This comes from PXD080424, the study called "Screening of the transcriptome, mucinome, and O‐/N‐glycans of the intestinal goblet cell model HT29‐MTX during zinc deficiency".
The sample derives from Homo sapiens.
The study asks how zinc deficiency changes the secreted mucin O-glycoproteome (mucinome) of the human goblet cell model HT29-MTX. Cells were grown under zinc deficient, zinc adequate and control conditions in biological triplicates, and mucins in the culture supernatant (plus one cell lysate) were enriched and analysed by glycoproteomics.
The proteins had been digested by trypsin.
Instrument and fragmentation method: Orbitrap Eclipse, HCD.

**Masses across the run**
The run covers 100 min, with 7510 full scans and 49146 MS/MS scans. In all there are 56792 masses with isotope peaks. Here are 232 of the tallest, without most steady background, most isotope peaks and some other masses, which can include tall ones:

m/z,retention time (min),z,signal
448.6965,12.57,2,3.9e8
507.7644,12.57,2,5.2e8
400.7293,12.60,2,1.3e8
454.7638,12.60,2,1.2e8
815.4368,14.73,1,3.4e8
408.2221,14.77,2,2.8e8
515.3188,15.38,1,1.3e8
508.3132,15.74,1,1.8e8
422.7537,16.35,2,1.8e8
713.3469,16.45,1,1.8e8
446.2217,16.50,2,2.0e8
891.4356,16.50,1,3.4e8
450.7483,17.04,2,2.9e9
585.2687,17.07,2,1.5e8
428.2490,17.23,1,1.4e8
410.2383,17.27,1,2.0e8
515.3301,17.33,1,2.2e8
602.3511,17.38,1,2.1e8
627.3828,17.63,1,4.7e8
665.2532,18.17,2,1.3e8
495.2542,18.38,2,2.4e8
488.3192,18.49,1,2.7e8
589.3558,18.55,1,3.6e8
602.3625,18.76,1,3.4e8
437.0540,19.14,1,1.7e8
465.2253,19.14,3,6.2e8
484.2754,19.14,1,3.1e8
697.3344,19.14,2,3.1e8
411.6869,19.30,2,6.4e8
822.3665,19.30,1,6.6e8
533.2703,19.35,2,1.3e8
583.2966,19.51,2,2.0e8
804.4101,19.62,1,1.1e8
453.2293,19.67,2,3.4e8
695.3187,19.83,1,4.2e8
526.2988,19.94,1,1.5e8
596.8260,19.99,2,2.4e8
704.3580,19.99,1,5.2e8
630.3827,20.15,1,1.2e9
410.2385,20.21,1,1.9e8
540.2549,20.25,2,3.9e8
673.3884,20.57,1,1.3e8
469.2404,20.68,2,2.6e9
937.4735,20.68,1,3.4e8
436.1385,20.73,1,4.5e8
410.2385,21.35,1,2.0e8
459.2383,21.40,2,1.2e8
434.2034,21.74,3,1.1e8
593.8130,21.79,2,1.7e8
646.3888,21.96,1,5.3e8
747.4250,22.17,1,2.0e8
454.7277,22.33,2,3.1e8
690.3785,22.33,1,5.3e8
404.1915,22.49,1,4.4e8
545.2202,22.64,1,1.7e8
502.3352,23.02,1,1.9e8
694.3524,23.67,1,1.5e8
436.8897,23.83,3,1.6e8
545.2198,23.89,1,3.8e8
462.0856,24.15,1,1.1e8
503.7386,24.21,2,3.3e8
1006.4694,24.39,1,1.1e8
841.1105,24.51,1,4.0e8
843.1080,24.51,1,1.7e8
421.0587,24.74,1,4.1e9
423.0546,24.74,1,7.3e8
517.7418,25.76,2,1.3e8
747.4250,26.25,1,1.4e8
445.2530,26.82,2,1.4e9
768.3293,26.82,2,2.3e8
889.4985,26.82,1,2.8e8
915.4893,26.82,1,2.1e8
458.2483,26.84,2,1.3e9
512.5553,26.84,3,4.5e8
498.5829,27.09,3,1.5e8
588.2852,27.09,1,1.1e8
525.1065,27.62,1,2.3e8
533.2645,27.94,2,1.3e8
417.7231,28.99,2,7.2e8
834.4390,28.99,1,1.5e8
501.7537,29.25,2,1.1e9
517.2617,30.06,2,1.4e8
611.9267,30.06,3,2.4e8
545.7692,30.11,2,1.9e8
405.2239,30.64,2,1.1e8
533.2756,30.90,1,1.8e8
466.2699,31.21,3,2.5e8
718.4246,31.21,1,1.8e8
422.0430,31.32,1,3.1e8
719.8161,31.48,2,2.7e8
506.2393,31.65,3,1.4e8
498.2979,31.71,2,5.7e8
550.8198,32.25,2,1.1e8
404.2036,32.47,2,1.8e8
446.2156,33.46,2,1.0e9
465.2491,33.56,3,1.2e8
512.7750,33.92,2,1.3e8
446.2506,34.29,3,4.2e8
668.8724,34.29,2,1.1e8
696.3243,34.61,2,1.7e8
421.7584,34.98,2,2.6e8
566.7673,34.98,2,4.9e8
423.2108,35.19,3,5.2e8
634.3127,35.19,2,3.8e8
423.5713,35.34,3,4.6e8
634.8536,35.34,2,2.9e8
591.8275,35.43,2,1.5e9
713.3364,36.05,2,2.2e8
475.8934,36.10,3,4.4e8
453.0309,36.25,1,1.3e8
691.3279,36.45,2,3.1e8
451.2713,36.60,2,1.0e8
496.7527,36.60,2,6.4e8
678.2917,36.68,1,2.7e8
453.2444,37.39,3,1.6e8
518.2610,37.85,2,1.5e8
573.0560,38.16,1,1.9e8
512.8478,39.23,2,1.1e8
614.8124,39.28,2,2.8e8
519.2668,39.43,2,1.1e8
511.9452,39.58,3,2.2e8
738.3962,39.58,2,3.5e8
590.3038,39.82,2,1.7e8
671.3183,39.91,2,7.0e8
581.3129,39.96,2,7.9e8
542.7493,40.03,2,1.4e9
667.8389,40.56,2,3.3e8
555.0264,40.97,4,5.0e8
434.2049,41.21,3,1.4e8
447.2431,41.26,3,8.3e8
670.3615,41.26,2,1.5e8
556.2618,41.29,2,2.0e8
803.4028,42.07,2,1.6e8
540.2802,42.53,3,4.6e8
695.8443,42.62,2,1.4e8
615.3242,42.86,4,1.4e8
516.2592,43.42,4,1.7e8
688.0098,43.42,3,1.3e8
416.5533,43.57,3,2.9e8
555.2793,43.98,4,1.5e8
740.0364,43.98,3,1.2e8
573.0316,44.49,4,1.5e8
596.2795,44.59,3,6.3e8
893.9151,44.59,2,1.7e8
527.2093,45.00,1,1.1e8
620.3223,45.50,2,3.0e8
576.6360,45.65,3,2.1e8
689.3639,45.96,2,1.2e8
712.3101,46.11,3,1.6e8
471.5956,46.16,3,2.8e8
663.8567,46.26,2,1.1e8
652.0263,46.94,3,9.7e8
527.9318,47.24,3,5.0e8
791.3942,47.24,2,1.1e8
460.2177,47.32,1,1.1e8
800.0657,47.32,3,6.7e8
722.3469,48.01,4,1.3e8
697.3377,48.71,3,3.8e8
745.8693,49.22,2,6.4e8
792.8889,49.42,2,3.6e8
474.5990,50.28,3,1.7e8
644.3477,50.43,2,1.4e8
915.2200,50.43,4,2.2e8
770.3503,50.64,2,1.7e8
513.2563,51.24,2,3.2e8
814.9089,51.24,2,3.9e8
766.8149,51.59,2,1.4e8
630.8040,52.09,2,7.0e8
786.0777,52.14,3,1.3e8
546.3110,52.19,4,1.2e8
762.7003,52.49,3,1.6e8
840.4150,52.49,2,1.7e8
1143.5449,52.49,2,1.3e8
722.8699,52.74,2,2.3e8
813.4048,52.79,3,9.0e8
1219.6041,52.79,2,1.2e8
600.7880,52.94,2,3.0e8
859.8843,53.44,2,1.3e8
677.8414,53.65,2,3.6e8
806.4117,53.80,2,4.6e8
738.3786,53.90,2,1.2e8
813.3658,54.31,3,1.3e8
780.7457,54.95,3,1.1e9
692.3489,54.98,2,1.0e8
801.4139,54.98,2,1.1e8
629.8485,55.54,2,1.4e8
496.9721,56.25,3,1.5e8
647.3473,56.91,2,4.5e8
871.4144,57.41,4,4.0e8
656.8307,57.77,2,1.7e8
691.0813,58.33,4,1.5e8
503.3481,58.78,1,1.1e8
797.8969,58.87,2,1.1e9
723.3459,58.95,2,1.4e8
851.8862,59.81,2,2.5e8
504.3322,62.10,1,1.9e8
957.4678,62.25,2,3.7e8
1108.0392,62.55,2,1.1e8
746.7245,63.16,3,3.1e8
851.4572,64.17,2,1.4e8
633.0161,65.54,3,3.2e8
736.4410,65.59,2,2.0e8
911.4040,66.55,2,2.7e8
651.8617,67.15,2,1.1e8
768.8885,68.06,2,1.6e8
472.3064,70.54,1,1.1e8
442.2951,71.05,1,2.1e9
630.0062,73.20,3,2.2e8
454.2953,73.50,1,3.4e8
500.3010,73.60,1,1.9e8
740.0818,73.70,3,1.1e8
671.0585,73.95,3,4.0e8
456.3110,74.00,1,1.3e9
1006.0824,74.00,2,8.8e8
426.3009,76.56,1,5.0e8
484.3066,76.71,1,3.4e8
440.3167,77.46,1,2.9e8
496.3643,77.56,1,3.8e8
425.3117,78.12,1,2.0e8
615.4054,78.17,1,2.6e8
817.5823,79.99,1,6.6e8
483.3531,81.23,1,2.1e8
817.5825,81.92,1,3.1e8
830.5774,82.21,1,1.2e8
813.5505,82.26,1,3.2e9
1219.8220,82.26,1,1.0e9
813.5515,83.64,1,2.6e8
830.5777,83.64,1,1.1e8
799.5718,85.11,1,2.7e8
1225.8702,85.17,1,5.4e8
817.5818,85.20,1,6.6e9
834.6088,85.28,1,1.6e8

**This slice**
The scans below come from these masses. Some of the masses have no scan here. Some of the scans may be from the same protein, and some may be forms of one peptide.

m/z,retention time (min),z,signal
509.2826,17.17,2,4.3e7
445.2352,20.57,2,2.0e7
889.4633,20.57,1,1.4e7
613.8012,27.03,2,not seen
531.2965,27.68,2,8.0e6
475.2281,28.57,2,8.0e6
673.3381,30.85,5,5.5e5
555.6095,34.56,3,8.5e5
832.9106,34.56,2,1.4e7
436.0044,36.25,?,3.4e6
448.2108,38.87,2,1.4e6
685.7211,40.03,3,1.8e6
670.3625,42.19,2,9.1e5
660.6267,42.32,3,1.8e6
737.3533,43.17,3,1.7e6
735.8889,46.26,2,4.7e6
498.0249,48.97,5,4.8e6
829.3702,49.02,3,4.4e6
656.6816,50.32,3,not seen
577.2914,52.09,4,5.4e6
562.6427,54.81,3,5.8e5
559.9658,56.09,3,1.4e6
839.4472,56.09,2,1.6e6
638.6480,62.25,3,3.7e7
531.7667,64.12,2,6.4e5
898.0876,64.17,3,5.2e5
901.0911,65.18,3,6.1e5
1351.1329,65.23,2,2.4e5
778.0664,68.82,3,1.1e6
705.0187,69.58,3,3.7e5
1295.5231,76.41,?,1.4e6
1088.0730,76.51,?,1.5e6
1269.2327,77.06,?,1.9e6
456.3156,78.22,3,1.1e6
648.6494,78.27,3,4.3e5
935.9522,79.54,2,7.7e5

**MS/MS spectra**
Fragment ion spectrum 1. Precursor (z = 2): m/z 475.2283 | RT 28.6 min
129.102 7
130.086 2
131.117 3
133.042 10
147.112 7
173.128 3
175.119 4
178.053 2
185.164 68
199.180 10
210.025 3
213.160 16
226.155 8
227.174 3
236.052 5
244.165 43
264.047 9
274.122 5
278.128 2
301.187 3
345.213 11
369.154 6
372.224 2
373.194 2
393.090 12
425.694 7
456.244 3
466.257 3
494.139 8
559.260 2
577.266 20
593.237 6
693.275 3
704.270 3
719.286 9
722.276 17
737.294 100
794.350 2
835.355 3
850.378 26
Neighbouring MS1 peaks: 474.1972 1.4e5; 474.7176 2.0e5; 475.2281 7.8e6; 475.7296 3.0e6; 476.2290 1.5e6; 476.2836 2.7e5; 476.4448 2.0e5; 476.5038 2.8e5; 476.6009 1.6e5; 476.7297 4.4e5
Explained peaks: 175.119 is y1; 737.294 is y6; 369.154 is y6²⁺; 850.378 is y7; 425.694 is y7²⁺; 213.160 is b2; 719.286 is y6-H2O; 185.164 is a2; 133.042 is imm. C(cam)
First choice: VLNSC[Carbamidomethyl]SNR (possible)

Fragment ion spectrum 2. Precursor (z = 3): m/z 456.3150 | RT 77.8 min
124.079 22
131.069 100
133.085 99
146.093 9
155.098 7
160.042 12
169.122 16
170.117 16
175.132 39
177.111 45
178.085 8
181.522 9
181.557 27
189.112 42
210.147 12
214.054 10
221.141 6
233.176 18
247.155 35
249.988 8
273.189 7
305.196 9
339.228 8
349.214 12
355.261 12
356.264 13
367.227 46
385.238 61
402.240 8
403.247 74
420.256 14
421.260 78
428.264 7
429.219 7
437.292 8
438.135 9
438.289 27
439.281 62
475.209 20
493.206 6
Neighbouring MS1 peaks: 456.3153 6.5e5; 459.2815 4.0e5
Explained peaks: none made
First choice: no peptide assigned

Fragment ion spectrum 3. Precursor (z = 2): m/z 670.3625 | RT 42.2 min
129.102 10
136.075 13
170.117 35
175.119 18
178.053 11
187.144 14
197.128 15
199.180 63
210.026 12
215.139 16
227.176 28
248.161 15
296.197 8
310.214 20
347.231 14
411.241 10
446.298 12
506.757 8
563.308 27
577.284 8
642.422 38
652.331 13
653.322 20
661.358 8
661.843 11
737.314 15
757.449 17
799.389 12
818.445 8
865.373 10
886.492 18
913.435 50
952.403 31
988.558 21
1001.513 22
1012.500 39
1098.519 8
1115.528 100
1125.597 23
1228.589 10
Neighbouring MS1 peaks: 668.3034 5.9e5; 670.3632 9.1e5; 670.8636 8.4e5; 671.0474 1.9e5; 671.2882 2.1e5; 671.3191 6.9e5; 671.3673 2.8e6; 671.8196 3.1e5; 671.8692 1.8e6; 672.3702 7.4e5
Explained peaks: 175.119 is y1; 818.445 is y7; 988.558 is y9; 1125.597 is y10; 563.308 is y10²⁺; 661.358 is prec-H2O²⁺; 661.843 is prec-NH3²⁺
First choice: N[Deamidated]VHGINFVSPVR (possible)

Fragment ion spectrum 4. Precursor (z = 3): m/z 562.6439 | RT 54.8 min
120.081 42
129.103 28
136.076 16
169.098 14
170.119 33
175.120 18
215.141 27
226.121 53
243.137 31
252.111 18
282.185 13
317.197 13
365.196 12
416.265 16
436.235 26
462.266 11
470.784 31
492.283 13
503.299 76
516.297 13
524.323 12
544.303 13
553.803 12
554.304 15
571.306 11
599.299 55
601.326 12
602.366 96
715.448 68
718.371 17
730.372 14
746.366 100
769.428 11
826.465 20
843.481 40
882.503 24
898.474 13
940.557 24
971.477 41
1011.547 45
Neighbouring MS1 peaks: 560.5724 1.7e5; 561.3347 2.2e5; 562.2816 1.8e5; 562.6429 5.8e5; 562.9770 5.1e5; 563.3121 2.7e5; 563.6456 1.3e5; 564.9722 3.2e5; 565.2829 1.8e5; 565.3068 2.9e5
Explained peaks: 175.120 is y1; 317.197 is y3; 416.265 is y4; 503.299 is y5; 602.366 is y6; 715.448 is y7; 940.557 is y9; 470.784 is y9²⁺; 252.111 is b2; 365.196 is b3; 436.235 is b4; 599.299 is b5; 746.366 is b6; 971.477 is b8; 462.266 is y9-NH3²⁺; 571.306 is a5; 718.371 is a6; 226.121 is internal PQ; 120.081 is imm. F; 136.076 is imm. Y
First choice: HNIAYFPQIVSVAAR (confident)

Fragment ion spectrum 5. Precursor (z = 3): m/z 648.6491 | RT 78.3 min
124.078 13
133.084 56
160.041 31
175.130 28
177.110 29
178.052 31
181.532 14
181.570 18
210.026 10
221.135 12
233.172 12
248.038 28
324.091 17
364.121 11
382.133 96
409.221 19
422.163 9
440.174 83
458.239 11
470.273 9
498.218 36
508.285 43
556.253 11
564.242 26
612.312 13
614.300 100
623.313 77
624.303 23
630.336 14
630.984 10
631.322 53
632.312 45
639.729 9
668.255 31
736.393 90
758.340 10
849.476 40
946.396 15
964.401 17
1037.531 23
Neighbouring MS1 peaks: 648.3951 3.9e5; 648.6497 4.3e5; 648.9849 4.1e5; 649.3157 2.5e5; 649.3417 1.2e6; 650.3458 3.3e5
Explained peaks: 409.221 is y3; 508.285 is y4; 623.313 is y5; 736.393 is y6; 849.476 is y7; 1037.531 is y9; 964.401 is b9; 758.340 is b7-H2O; 946.396 is b9-H2O
First choice: MTELETAMGMIIDVFSR (probable)

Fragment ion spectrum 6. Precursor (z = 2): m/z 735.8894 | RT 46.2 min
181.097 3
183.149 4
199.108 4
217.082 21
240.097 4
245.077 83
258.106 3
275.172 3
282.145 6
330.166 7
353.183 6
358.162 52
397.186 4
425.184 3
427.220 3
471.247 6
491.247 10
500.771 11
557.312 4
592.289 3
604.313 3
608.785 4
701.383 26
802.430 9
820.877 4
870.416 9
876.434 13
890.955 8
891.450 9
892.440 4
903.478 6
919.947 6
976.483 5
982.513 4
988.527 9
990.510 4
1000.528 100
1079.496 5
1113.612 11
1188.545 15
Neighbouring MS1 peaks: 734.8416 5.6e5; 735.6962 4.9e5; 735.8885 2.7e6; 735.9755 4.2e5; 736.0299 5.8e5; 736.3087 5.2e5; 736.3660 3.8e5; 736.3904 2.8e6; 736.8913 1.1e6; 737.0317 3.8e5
Explained peaks: 275.172 is y2; 491.247 is y4; 701.383 is y6; 802.430 is y7; 903.478 is y8; 1000.528 is y9; 500.771 is y9²⁺; 1113.612 is y10; 557.312 is y10²⁺; 245.077 is b2; 358.162 is b3; 471.247 is b4; 982.513 is y9-H2O; 217.082 is a2; 330.166 is a3; 181.097 is internal PT-H2O; 199.108 is internal PT; 240.097 is internal EQ-H2O; 258.106 is internal EQ; 427.220 is internal PISE
First choice: DEILPTTPISEQK (confident)

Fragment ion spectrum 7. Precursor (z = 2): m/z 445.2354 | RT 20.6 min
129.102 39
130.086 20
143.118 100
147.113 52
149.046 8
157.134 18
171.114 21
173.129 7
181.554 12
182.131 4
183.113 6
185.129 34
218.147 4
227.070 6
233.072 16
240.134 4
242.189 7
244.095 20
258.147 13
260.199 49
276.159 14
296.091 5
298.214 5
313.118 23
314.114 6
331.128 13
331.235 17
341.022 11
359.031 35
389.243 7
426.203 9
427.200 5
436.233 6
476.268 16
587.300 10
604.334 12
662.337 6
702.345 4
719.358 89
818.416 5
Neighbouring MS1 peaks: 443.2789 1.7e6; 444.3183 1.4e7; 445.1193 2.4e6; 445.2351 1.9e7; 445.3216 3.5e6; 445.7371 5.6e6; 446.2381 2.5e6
Explained peaks: 147.113 is y1; 276.159 is y2; 389.243 is y3; 476.268 is y4; 604.334 is y5; 719.358 is y6; 818.416 is y7; 171.114 is b2; 129.102 is y1-H2O; 130.086 is y1-NH3; 587.300 is y5-NH3; 143.118 is a2; 258.147 is a3; 436.233 is prec-H2O²⁺; 244.095 is internal DQ; 313.118 is internal DQS-H2O; 331.128 is internal DQS
First choice: AVDQSIEK (confident)

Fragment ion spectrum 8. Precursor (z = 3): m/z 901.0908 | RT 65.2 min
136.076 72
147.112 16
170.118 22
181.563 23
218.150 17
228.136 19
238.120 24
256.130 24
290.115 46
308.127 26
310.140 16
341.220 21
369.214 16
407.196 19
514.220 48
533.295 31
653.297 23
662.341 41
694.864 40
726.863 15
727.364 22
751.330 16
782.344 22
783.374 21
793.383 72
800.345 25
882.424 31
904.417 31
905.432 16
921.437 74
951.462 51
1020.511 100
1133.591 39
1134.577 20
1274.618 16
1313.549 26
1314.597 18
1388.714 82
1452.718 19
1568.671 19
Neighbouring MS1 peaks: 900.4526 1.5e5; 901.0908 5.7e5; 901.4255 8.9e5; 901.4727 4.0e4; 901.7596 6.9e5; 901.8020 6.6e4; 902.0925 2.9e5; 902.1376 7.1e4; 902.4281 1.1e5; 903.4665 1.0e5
Explained peaks: 147.112 is y1; 218.150 is y2; 533.295 is y5; 662.341 is y6; 793.383 is y7; 921.437 is y8; 1020.511 is y9; 1133.591 is y10; 1388.714 is y13; 694.864 is y13²⁺; 951.462 is y18²⁺; 308.127 is b3; 407.196 is b4; 800.345 is b7; 1313.549 is b12; 1568.671 is b15; 904.417 is y8-NH3; 1274.618 is y12-NH3; 290.115 is b3-H2O; 653.297 is b6-H2O; 782.344 is b7-H2O; 228.136 is internal VQ; 238.120 is internal PSA-H2O; 256.130 is internal PSA; 341.220 is internal IVQ; 369.214 is internal PSAI; 514.220 is internal PTEGE; 136.076 is imm. Y
First choice: GSYVTYEPTEGEPSAIVQMESDLAK (confident)

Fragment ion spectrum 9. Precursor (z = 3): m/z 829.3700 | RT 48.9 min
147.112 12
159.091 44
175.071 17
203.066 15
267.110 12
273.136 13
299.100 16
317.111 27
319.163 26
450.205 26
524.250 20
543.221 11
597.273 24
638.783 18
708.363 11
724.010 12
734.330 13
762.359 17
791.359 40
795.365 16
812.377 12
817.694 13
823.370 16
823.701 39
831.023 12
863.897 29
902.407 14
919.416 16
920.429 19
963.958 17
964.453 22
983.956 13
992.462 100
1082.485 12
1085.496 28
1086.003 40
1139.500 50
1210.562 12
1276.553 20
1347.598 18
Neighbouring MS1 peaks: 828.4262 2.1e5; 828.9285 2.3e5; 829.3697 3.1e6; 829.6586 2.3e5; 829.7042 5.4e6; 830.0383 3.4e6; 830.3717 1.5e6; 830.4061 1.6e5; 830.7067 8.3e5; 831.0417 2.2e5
Explained peaks: 147.112 is y1; 795.365 is y6; 1082.485 is y9; 1139.500 is y10; 1210.562 is y11; 203.066 is b2; 597.273 is y11-NH3²⁺; 175.071 is a2
First choice: DSFRVFC[Carbamidomethyl]NFTAGGETC[Carbamidomethyl]LYPDK selected as M+2 (possible); else DSFRVFC[Carbamidomethyl]N[Deamidated]FTAGGETC[Carbamidomethyl]LYPDK selected as M+1 (unlikely)

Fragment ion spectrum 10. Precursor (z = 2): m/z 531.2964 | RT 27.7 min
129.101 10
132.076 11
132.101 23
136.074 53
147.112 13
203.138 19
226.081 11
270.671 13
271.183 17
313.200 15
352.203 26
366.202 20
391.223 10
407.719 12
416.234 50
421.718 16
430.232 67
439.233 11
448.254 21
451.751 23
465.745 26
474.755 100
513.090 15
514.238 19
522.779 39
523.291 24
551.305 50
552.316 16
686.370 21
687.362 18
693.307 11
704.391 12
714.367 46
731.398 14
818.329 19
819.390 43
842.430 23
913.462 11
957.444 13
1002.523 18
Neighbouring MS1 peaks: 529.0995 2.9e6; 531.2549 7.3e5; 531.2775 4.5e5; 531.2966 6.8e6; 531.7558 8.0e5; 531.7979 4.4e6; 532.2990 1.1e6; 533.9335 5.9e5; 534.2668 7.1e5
Explained peaks: 132.101 is y1; 203.138 is y2; 731.398 is b6; 366.202 is b6²⁺; 430.232 is b7²⁺; 465.745 is b8²⁺; 551.305 is b5-NH3; 714.367 is b6-NH3; 842.430 is b7-NH3; 421.718 is b7-NH3²⁺; 913.462 is b8-NH3; 522.779 is prec-NH3²⁺; 136.074 is imm. Y
First choice: RRPSAYQAL (probable)

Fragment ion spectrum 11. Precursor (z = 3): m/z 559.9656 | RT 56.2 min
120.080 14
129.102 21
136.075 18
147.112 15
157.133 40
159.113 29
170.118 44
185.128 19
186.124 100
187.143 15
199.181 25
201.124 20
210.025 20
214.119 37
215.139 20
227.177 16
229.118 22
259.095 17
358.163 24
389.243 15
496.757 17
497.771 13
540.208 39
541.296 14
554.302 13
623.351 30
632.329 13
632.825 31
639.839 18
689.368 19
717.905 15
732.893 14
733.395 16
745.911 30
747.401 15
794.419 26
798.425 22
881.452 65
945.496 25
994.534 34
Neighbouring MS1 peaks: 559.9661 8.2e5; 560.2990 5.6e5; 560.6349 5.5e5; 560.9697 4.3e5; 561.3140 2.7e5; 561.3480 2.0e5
Explained peaks: 147.112 is y1; 389.243 is y3; 623.351 is y5; 794.419 is y7; 881.452 is y8; 994.534 is y9; 497.771 is y9²⁺; 732.893 is y13²⁺; 214.119 is b2; 129.102 is y1-H2O; 186.124 is a2; 358.163 is internal VEE; 733.395 is y13²⁺ isotope
First choice: NVVEELLSGNPHIEK (confident)

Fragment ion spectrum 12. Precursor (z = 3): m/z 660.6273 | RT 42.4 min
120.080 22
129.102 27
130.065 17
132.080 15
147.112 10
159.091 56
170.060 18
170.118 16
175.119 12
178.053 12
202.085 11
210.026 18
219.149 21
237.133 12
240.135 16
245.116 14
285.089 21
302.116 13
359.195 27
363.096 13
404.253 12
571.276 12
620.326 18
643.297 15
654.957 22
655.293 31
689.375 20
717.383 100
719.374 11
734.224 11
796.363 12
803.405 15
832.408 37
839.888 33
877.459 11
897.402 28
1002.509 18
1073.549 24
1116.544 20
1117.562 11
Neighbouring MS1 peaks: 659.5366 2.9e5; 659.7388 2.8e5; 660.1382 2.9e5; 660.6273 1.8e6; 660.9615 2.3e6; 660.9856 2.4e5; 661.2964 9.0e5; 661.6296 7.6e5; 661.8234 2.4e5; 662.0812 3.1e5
Explained peaks: 147.112 is y1; 404.253 is y3; 620.326 is y5; 717.383 is y6; 359.195 is y6²⁺; 832.408 is y7; 1002.509 is y9; 1116.544 is y10; 796.363 is y14²⁺; 839.888 is y15²⁺; 897.402 is y16²⁺; 302.116 is b2; 129.102 is y1-H2O; 654.957 is prec-NH3³⁺; 363.096 is internal DSC[Carbamidomethyl]; 571.276 is internal PSEKE; 159.091 is imm. W; 655.293 is prec-NH3³⁺ isotope
First choice: WDSC[Carbamidomethyl]DSLNGLDPSEKEK (confident)

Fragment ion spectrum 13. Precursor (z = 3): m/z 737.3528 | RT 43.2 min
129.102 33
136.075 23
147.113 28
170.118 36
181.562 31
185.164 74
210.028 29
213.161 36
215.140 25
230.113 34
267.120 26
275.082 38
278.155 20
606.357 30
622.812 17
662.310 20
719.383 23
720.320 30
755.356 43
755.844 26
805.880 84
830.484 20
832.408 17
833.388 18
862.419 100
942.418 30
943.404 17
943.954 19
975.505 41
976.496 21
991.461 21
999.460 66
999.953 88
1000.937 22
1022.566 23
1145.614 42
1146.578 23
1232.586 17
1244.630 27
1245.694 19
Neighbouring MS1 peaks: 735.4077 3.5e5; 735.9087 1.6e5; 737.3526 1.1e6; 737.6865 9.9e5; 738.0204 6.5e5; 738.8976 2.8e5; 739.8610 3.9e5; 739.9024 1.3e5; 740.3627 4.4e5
Explained peaks: 147.113 is y1; 278.155 is y2; 662.310 is y12²⁺; 755.356 is y14²⁺; 805.880 is y15²⁺; 862.419 is y16²⁺; 942.418 is y17²⁺; 999.460 is y18²⁺; 213.161 is b2; 129.102 is y1-H2O; 185.164 is a2
First choice: LVNC[Carbamidomethyl]LTGEGEDTRLSASEMK (probable)

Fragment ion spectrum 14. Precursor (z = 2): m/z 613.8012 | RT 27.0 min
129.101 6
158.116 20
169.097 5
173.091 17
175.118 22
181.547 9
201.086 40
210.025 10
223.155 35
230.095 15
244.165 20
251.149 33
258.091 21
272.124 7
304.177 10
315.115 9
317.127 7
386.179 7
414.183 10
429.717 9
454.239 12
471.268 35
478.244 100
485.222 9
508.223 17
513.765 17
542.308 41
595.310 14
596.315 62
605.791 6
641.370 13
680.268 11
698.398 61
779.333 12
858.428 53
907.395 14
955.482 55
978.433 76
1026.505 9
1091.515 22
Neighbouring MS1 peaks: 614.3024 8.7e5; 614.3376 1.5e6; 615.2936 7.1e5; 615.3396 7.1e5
Explained peaks: 175.118 is y1; 471.268 is y4; 542.308 is y5; 641.370 is y6; 698.398 is y7; 858.428 is y8; 429.717 is y8²⁺; 955.482 is y9; 478.244 is y9²⁺; 1026.505 is y10; 513.765 is y10²⁺; 201.086 is b2; 272.124 is b3; 454.239 is y4-NH3; 173.091 is a2; 169.097 is internal AP; 230.095 is internal PC[Carbamidomethyl]-CO; 258.091 is internal PC[Carbamidomethyl]; 315.115 is internal PC[Carbamidomethyl]G; 317.127 is internal C[Carbamidomethyl]GV; 414.183 is internal PC[Carbamidomethyl]GV; 485.222 is internal PC[Carbamidomethyl]GVA
First choice: AEAPC[Carbamidomethyl]GVAPQAR (confident)

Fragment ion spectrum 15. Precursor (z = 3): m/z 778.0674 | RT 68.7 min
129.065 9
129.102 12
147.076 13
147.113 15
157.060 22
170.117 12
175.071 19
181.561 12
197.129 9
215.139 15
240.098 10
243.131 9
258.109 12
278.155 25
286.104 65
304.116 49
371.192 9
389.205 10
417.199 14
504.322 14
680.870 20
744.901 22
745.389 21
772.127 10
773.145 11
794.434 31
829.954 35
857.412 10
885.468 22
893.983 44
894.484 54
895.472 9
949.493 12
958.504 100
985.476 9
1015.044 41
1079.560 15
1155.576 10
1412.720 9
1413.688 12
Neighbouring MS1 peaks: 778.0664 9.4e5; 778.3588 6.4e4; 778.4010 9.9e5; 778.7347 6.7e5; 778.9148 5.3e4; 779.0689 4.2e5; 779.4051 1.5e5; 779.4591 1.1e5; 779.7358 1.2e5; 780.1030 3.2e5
Explained peaks: 147.113 is y1; 278.155 is y2; 504.322 is y4; 680.870 is y12²⁺; 744.901 is y13²⁺; 794.434 is y14²⁺; 829.954 is y15²⁺; 893.983 is y16²⁺; 958.504 is y17²⁺; 1015.044 is y18²⁺; 1079.560 is y19²⁺; 175.071 is b2; 304.116 is b3; 417.199 is b4; 129.102 is y1-H2O; 885.468 is y16-NH3²⁺; 949.493 is y17-H2O²⁺; 157.060 is b2-H2O; 286.104 is b3-H2O; 147.076 is a2; 389.205 is a4; 240.098 is internal EQ-H2O; 258.109 is internal EQ; 371.192 is internal IEQ; 894.484 is y16²⁺ isotope
First choice: SSEIEQAVQSLDRNGVDLLMK (confident)

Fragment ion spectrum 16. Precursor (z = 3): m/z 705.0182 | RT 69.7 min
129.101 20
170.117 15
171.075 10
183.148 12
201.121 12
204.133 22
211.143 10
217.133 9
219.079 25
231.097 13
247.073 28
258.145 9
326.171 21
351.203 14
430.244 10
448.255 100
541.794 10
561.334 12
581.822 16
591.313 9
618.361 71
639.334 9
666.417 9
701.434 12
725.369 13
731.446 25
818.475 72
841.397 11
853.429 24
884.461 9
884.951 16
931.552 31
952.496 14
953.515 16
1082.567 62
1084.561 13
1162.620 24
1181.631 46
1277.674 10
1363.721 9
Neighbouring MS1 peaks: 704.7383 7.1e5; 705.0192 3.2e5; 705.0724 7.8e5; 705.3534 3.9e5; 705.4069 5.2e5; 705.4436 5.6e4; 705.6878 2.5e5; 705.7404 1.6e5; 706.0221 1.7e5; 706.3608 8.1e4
Explained peaks: 725.369 is y6; 853.429 is y7; 952.496 is y8; 1162.620 is y10; 581.822 is y10²⁺; 1277.674 is y11; 639.334 is y11²⁺; 884.461 is y15²⁺; 247.073 is b2; 219.079 is a2; 326.171 is internal DPL
First choice: DMVTELFDPLVQGEVQHR (probable)

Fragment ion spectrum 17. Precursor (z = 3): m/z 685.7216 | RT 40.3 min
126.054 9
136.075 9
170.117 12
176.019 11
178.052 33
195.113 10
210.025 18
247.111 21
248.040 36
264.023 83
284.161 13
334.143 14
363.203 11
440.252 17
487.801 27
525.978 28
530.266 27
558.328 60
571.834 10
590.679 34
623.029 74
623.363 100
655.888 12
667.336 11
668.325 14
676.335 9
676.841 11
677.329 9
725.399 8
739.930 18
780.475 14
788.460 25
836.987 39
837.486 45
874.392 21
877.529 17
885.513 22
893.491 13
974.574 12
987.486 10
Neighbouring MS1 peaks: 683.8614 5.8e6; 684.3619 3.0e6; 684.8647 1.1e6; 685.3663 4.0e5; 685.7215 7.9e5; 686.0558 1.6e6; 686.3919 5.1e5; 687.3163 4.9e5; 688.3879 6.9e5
Explained peaks: 780.475 is y7; 877.529 is y8; 974.574 is y9; 487.801 is y9²⁺; 571.834 is y11²⁺; 655.888 is y13²⁺; 739.930 is y15²⁺; 788.460 is y16²⁺; 836.987 is y17²⁺; 885.513 is y18²⁺; 590.679 is y18³⁺; 623.029 is y19³⁺; 363.203 is internal PPPA; 623.363 is y19³⁺ isotope; 837.486 is y17²⁺ isotope
First choice: STPPPPPAPAPAPPPALARPR (probable)

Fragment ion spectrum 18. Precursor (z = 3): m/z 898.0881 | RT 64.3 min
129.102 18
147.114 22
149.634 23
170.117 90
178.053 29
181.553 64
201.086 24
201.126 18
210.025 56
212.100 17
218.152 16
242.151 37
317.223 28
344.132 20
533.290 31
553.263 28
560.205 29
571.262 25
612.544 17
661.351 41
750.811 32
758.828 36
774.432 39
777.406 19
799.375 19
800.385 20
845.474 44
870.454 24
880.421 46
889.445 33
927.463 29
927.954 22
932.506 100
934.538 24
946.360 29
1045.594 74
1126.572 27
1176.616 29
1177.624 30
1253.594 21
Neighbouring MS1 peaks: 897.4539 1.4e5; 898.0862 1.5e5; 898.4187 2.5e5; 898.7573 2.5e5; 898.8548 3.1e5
Explained peaks: 147.114 is y1; 218.152 is y2; 317.223 is y3; 533.290 is y5; 661.351 is y6; 774.432 is y7; 845.474 is y8; 932.506 is y9; 1045.594 is y10; 1176.616 is y11; 242.151 is b2; 571.262 is b5; 799.375 is b7; 129.102 is y1-H2O; 201.126 is y2-NH3; 553.263 is b5-H2O; 201.086 is internal AE; 560.205 is internal PMDTD; 1177.624 is y11 isotope
First choice: QLAEEPMDTDQGNSMLSAIQSEVAK (confident)

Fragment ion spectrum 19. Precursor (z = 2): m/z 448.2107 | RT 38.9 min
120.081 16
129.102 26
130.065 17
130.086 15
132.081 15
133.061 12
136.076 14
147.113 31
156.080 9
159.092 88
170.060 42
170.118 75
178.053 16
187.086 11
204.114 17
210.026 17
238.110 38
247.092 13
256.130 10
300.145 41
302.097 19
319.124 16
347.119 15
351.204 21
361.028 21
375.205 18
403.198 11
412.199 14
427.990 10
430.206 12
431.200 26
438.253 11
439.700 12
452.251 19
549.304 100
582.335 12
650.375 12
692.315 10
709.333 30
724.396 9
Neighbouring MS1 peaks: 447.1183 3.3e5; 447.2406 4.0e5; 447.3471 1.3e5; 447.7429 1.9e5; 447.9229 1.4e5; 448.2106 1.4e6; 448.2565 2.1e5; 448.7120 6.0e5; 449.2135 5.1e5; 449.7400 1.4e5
Explained peaks: 147.113 is y1; 351.204 is y3; 452.251 is y4; 549.304 is y5; 709.333 is y6; 347.119 is b2; 129.102 is y1-H2O; 130.086 is y1-NH3; 692.315 is y6-NH3; 319.124 is a2; 439.700 is prec-NH3²⁺; 256.130 is internal PTG; 403.198 is internal PTGF; 120.081 is imm. F; 159.092 is imm. W
First choice: WC[Carbamidomethyl]PTGFK (confident)

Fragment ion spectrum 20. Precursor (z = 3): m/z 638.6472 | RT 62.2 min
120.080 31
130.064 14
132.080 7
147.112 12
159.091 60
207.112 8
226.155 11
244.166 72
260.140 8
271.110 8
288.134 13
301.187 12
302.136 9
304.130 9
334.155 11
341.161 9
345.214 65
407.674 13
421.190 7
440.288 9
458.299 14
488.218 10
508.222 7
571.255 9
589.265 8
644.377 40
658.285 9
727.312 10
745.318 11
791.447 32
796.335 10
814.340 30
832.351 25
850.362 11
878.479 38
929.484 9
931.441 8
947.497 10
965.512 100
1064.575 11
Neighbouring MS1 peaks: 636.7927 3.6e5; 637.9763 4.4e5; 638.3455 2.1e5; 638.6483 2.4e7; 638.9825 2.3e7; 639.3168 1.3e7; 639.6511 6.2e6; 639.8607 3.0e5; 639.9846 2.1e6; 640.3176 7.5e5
Explained peaks: 147.112 is y1; 832.351 is b6; 931.441 is b7; 1064.575 is y10-H2O; 814.340 is b6-H2O; 407.674 is b6-H2O²⁺; 159.091 is imm. W
First choice: C[Carbamidomethyl]WEKVEVSSNPHRASK (possible)

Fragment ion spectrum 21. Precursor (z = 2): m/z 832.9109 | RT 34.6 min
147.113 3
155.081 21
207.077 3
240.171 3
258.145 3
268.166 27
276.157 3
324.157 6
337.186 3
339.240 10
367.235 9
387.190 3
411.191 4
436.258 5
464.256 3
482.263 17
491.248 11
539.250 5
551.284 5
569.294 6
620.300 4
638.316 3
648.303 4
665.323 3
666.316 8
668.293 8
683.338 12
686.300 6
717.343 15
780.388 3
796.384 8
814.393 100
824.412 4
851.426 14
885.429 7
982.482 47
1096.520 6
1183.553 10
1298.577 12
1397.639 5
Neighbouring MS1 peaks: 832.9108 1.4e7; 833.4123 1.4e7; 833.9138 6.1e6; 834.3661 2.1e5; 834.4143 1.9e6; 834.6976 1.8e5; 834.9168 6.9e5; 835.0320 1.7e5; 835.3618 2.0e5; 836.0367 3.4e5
Explained peaks: 147.113 is y1; 276.157 is y2; 491.248 is y4; 717.343 is y6; 814.393 is y7; 885.429 is y8; 982.482 is y9; 1096.520 is y10; 1183.553 is y11; 1298.577 is y12; 1397.639 is y13; 155.081 is b2; 268.166 is b3; 367.235 is b4; 482.263 is b5; 569.294 is b6; 683.338 is b7; 780.388 is b8; 851.426 is b9; 258.145 is y2-H2O; 387.190 is y3-NH3; 796.384 is y7-H2O; 464.256 is b5-H2O; 551.284 is b6-H2O; 665.323 is b7-H2O; 666.316 is b7-NH3; 240.171 is a3; 339.240 is a4; 324.157 is internal PPE; 411.191 is internal PPES; 668.293 is internal PPESQE
First choice: PGLVDSNPAPPESQEK (confident)

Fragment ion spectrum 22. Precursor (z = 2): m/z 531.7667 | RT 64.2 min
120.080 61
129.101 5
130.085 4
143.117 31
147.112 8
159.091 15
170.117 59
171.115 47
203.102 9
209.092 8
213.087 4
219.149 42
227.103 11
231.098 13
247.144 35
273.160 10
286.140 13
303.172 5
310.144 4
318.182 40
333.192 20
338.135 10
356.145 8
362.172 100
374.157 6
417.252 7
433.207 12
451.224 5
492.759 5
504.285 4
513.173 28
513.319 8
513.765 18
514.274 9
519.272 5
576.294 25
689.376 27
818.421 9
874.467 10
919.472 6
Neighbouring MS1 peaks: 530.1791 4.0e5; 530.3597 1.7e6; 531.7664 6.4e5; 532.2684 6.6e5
Explained peaks: 147.112 is y1; 333.192 is y2; 519.272 is y3; 576.294 is y4; 689.376 is y5; 818.421 is y6; 919.472 is y7; 374.157 is b3; 129.101 is y1-H2O; 130.085 is y1-NH3; 227.103 is b2-H2O; 356.145 is b3-H2O; 159.091 is imm. W
First choice: [Acetyl]-TTEIGWWK (confident)

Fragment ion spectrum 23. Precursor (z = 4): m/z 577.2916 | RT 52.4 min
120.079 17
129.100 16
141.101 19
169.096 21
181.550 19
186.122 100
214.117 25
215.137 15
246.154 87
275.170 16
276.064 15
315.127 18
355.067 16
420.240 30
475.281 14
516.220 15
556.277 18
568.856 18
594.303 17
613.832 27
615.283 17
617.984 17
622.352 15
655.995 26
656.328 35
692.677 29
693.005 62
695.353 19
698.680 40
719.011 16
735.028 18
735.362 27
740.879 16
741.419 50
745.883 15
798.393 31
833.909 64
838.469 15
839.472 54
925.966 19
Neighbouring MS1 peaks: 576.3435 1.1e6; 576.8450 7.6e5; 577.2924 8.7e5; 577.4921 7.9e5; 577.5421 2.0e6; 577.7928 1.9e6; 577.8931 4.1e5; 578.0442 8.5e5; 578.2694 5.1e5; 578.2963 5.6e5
Explained peaks: none made
First choice: no confident match

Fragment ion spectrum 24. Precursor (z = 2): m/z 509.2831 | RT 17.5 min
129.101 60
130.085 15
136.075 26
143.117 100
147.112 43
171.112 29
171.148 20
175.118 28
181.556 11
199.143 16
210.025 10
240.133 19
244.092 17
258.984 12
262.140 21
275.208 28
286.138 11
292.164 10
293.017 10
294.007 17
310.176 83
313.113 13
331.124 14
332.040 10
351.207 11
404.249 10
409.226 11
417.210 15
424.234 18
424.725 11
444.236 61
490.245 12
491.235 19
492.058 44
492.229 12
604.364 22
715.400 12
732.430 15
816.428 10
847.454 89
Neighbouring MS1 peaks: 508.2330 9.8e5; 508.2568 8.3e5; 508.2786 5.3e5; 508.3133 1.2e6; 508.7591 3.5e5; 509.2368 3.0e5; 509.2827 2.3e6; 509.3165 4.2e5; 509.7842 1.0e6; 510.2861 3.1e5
Relative to scan 7, the neutral mass is about 128.10 Da heavier. The peaks in common include that scan's b2 and y1. Moved by the same mass: that scan's y2 to 404.249 (y3 here), y4 to 604.364 (y5 here), y5 to 732.430 (y6 here), y6 to 847.454 (y7 here).
Explained peaks: 147.112 is y1; 275.208 is y2; 404.249 is y3; 604.364 is y5; 732.430 is y6; 847.454 is y7; 424.234 is y7²⁺; 171.112 is b2; 286.138 is b3; 129.101 is y1-H2O; 130.085 is y1-NH3; 715.400 is y6-NH3; 143.117 is a2; 313.113 is internal DQS-H2O; 331.124 is internal DQS
First choice: AVDQSIEKK (confident)

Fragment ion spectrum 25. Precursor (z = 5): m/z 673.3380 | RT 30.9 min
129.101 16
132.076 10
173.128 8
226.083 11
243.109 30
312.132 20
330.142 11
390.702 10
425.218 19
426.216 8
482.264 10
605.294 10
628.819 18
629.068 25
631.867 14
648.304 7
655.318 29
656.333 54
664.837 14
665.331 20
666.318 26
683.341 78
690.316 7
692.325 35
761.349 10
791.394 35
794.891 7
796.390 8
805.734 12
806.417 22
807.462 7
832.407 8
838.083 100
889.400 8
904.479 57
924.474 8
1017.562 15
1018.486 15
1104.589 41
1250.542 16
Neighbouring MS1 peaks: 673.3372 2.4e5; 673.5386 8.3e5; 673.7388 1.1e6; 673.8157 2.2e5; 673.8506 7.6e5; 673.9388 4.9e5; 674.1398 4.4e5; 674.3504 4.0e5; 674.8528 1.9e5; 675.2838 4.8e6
Explained peaks: 1250.542 is y10; 794.891 is y13²⁺; 805.734 is y20³⁺; 838.083 is y21³⁺; 482.264 is b5; 683.341 is b7; 129.101 is y1-H2O; 665.331 is b7-H2O; 666.318 is b7-NH3
First choice: PGLVDSNPAPPESQEKKPLKPC[Carbamidomethyl]C[Carbamidomethyl]AC[Carbamidomethyl]PETKK (possible)

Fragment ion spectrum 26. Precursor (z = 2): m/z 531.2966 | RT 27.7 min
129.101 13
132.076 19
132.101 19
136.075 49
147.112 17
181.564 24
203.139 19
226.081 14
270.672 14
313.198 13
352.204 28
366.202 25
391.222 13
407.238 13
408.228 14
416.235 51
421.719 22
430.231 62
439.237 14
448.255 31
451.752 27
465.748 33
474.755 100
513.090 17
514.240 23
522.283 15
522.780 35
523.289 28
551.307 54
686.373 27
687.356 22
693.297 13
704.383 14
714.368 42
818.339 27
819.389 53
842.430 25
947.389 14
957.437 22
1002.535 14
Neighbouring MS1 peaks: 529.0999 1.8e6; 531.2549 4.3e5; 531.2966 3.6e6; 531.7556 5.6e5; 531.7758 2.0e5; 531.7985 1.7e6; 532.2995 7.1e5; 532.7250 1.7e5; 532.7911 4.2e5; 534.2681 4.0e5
The same precursor as scan 10 and at about the same time. Shared peaks include scan 10's b6²⁺, b7²⁺, b8²⁺, y1 and y2.
Explained peaks: 132.101 is y1; 203.139 is y2; 366.202 is b6²⁺; 430.231 is b7²⁺; 465.748 is b8²⁺; 551.307 is b5-NH3; 714.368 is b6-NH3; 842.430 is b7-NH3; 421.719 is b7-NH3²⁺; 522.283 is prec-H2O²⁺; 522.780 is prec-NH3²⁺; 136.075 is imm. Y
First choice: RRPSAYQAL (probable)

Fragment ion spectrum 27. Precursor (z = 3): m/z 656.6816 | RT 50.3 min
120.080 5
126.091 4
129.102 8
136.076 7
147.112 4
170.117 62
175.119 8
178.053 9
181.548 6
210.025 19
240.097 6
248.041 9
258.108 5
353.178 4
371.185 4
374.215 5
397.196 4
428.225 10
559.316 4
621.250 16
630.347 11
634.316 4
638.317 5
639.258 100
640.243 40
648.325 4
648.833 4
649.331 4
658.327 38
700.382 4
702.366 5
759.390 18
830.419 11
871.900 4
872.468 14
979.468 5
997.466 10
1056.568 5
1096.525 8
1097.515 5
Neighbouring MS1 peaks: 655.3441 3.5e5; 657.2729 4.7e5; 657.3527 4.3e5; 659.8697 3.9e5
Explained peaks: 147.112 is y1; 559.316 is y5; 630.347 is y6; 759.390 is y7; 872.468 is y8; 997.466 is b9; 1096.525 is b10; 129.102 is y1-H2O; 428.225 is y8-NH3²⁺; 979.468 is b9-H2O
First choice: EDLDKVEPAVIEAQNAVK (probable)

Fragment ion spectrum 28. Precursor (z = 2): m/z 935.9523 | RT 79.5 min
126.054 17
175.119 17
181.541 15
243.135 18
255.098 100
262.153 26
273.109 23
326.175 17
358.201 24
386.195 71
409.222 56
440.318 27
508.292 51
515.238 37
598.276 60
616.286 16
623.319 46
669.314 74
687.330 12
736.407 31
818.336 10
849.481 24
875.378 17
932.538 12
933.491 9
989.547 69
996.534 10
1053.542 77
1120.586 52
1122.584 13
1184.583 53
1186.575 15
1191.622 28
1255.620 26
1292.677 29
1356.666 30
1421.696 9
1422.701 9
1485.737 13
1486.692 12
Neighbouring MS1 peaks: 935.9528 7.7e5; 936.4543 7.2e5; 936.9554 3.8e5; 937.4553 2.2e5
Against scan 5, the neutral mass is about 73.04 Da lighter. Shared peaks include scan 5's y3, y4, y5, y6 and y7.
Explained peaks: 175.119 is y1; 262.153 is y2; 409.222 is y3; 508.292 is y4; 623.319 is y5; 736.407 is y6; 849.481 is y7; 996.534 is y8; 1053.542 is y9; 1184.583 is y10; 1255.620 is y11; 1356.666 is y12; 1485.737 is y13; 273.109 is b2; 386.195 is b3; 515.238 is b4; 616.286 is b5; 687.330 is b6; 875.378 is b8; 989.547 is y9-CH4SO; 1120.586 is y10-CH4SO; 1191.622 is y11-CH4SO; 1292.677 is y12-CH4SO; 255.098 is b2-H2O; 598.276 is b5-H2O; 669.314 is b6-H2O; 358.201 is a3; 243.135 is internal EL
First choice: [Acetyl]-TELETAMGM[Oxidation]IIDVFSR (confident)

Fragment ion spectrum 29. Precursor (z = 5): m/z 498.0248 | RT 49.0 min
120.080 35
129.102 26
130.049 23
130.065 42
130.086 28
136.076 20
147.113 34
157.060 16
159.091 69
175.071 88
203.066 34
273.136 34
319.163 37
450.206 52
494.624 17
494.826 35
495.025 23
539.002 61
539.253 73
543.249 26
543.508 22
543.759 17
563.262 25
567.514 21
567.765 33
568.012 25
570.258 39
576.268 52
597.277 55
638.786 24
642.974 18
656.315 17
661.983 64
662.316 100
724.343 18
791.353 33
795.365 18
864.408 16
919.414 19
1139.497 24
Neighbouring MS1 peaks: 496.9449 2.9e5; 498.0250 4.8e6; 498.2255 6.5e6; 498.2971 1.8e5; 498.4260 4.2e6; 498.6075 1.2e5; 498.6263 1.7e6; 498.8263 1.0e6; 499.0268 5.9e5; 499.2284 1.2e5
Explained peaks: 147.113 is y1; 795.365 is y6; 1139.497 is y10; 570.258 is y10²⁺; 203.066 is b2; 129.102 is y1-H2O; 130.086 is y1-NH3; 175.071 is a2; 120.080 is imm. F; 136.076 is imm. Y
First choice: DSFRVFC[Carbamidomethyl]NFTAGGETC[Carbamidomethyl]LYPDK selected as M+2 (possible); else DSFRVFC[Carbamidomethyl]N[Deamidated]FTAGGETC[Carbamidomethyl]LYPDK selected as M+1 (unlikely)

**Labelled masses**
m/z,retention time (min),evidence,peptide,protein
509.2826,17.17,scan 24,AVDQSIEKK,SCARB2
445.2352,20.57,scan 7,AVDQSIEK,SCARB2
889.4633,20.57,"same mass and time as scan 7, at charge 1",AVDQSIEK,SCARB2
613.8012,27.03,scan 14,AEAPC[Carbamidomethyl]GVAPQAR,PRSS8
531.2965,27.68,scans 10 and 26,RRPSAYQAL,CD68
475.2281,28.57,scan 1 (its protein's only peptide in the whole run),VLNSC[Carbamidomethyl]SNR (uncertain),"GRIN2A, if the peptide is right (rests on one peptide)"
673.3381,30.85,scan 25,PGLVDSNPAPPESQEKKPLKPC[Carbamidomethyl]C[Carbamidomethyl]AC[Carbamidomethyl]PETKK (uncertain),"COX17, if the peptide is right"
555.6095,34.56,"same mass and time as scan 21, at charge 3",PGLVDSNPAPPESQEK,COX17
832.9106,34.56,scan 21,PGLVDSNPAPPESQEK,COX17
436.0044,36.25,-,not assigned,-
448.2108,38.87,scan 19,WC[Carbamidomethyl]PTGFK,TUBA1B (or a close relative)
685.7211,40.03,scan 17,STPPPPPAPAPAPPPALARPR,EPS8L1
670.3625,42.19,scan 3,N[Deamidated]VHGINFVSPVR (only a guess),"CTSC, if the peptide is right"
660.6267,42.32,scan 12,WDSC[Carbamidomethyl]DSLNGLDPSEKEK,EPS8L1
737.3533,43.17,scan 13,LVNC[Carbamidomethyl]LTGEGEDTRLSASEMK,CIB1
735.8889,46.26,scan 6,DEILPTTPISEQK,RPS3
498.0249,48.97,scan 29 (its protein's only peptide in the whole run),DSFRVFC[Carbamidomethyl]NFTAGGETC[Carbamidomethyl]LYPDK selected as M+2 (only a guess),"COL5A3, if the peptide is right (rests on one peptide)"
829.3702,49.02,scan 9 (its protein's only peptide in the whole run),DSFRVFC[Carbamidomethyl]NFTAGGETC[Carbamidomethyl]LYPDK selected as M+2 (uncertain),"COL5A3, if the peptide is right (rests on one peptide)"
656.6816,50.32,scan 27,EDLDKVEPAVIEAQNAVK,DYNC1H1
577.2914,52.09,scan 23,not assigned,-
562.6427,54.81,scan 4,HNIAYFPQIVSVAAR,ISOC2
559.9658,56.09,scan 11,NVVEELLSGNPHIEK,TESC
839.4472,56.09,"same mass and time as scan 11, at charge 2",NVVEELLSGNPHIEK,TESC
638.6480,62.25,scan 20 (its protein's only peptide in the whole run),C[Carbamidomethyl]WEKVEVSSNPHRASK (uncertain),"CUL7 (or a close relative), if the peptide is right (rests on one peptide)"
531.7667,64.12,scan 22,[Acetyl]-TTEIGWWK,PRR15L
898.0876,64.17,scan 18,QLAEEPMDTDQGNSMLSAIQSEVAK,a variant or close relative of UCHL5
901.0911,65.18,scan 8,GSYVTYEPTEGEPSAIVQMESDLAK,SMAGP
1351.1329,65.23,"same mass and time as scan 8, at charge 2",GSYVTYEPTEGEPSAIVQMESDLAK,SMAGP
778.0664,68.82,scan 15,SSEIEQAVQSLDRNGVDLLMK,ARPC5L
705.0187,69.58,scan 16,DMVTELFDPLVQGEVQHR,GON7
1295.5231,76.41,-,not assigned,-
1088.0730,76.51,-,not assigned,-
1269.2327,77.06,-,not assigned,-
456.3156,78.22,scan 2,not assigned,-
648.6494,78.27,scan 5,MTELETAMGMIIDVFSR,S100P
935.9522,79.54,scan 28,[Acetyl]-TELETAMGM[Oxidation]IIDVFSR,S100P

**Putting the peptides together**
- Scans 5 and 28: 2 peptides of Protein S100-P (S100P, P25815). These scans cover residues 1-17 of its 95 residues.
- Scans 7 and 24: 2 peptides of Lysosome membrane protein 2 (SCARB2, Q14108). These scans cover residues 32-40 of its 478 residues.
- Scans 12 and 17: 2 peptides of Epidermal growth factor receptor kinase substrate 8-like protein 1 (EPS8L1, Q8TE68). These scans cover residues 552-572 and 578-594 of its 723 residues.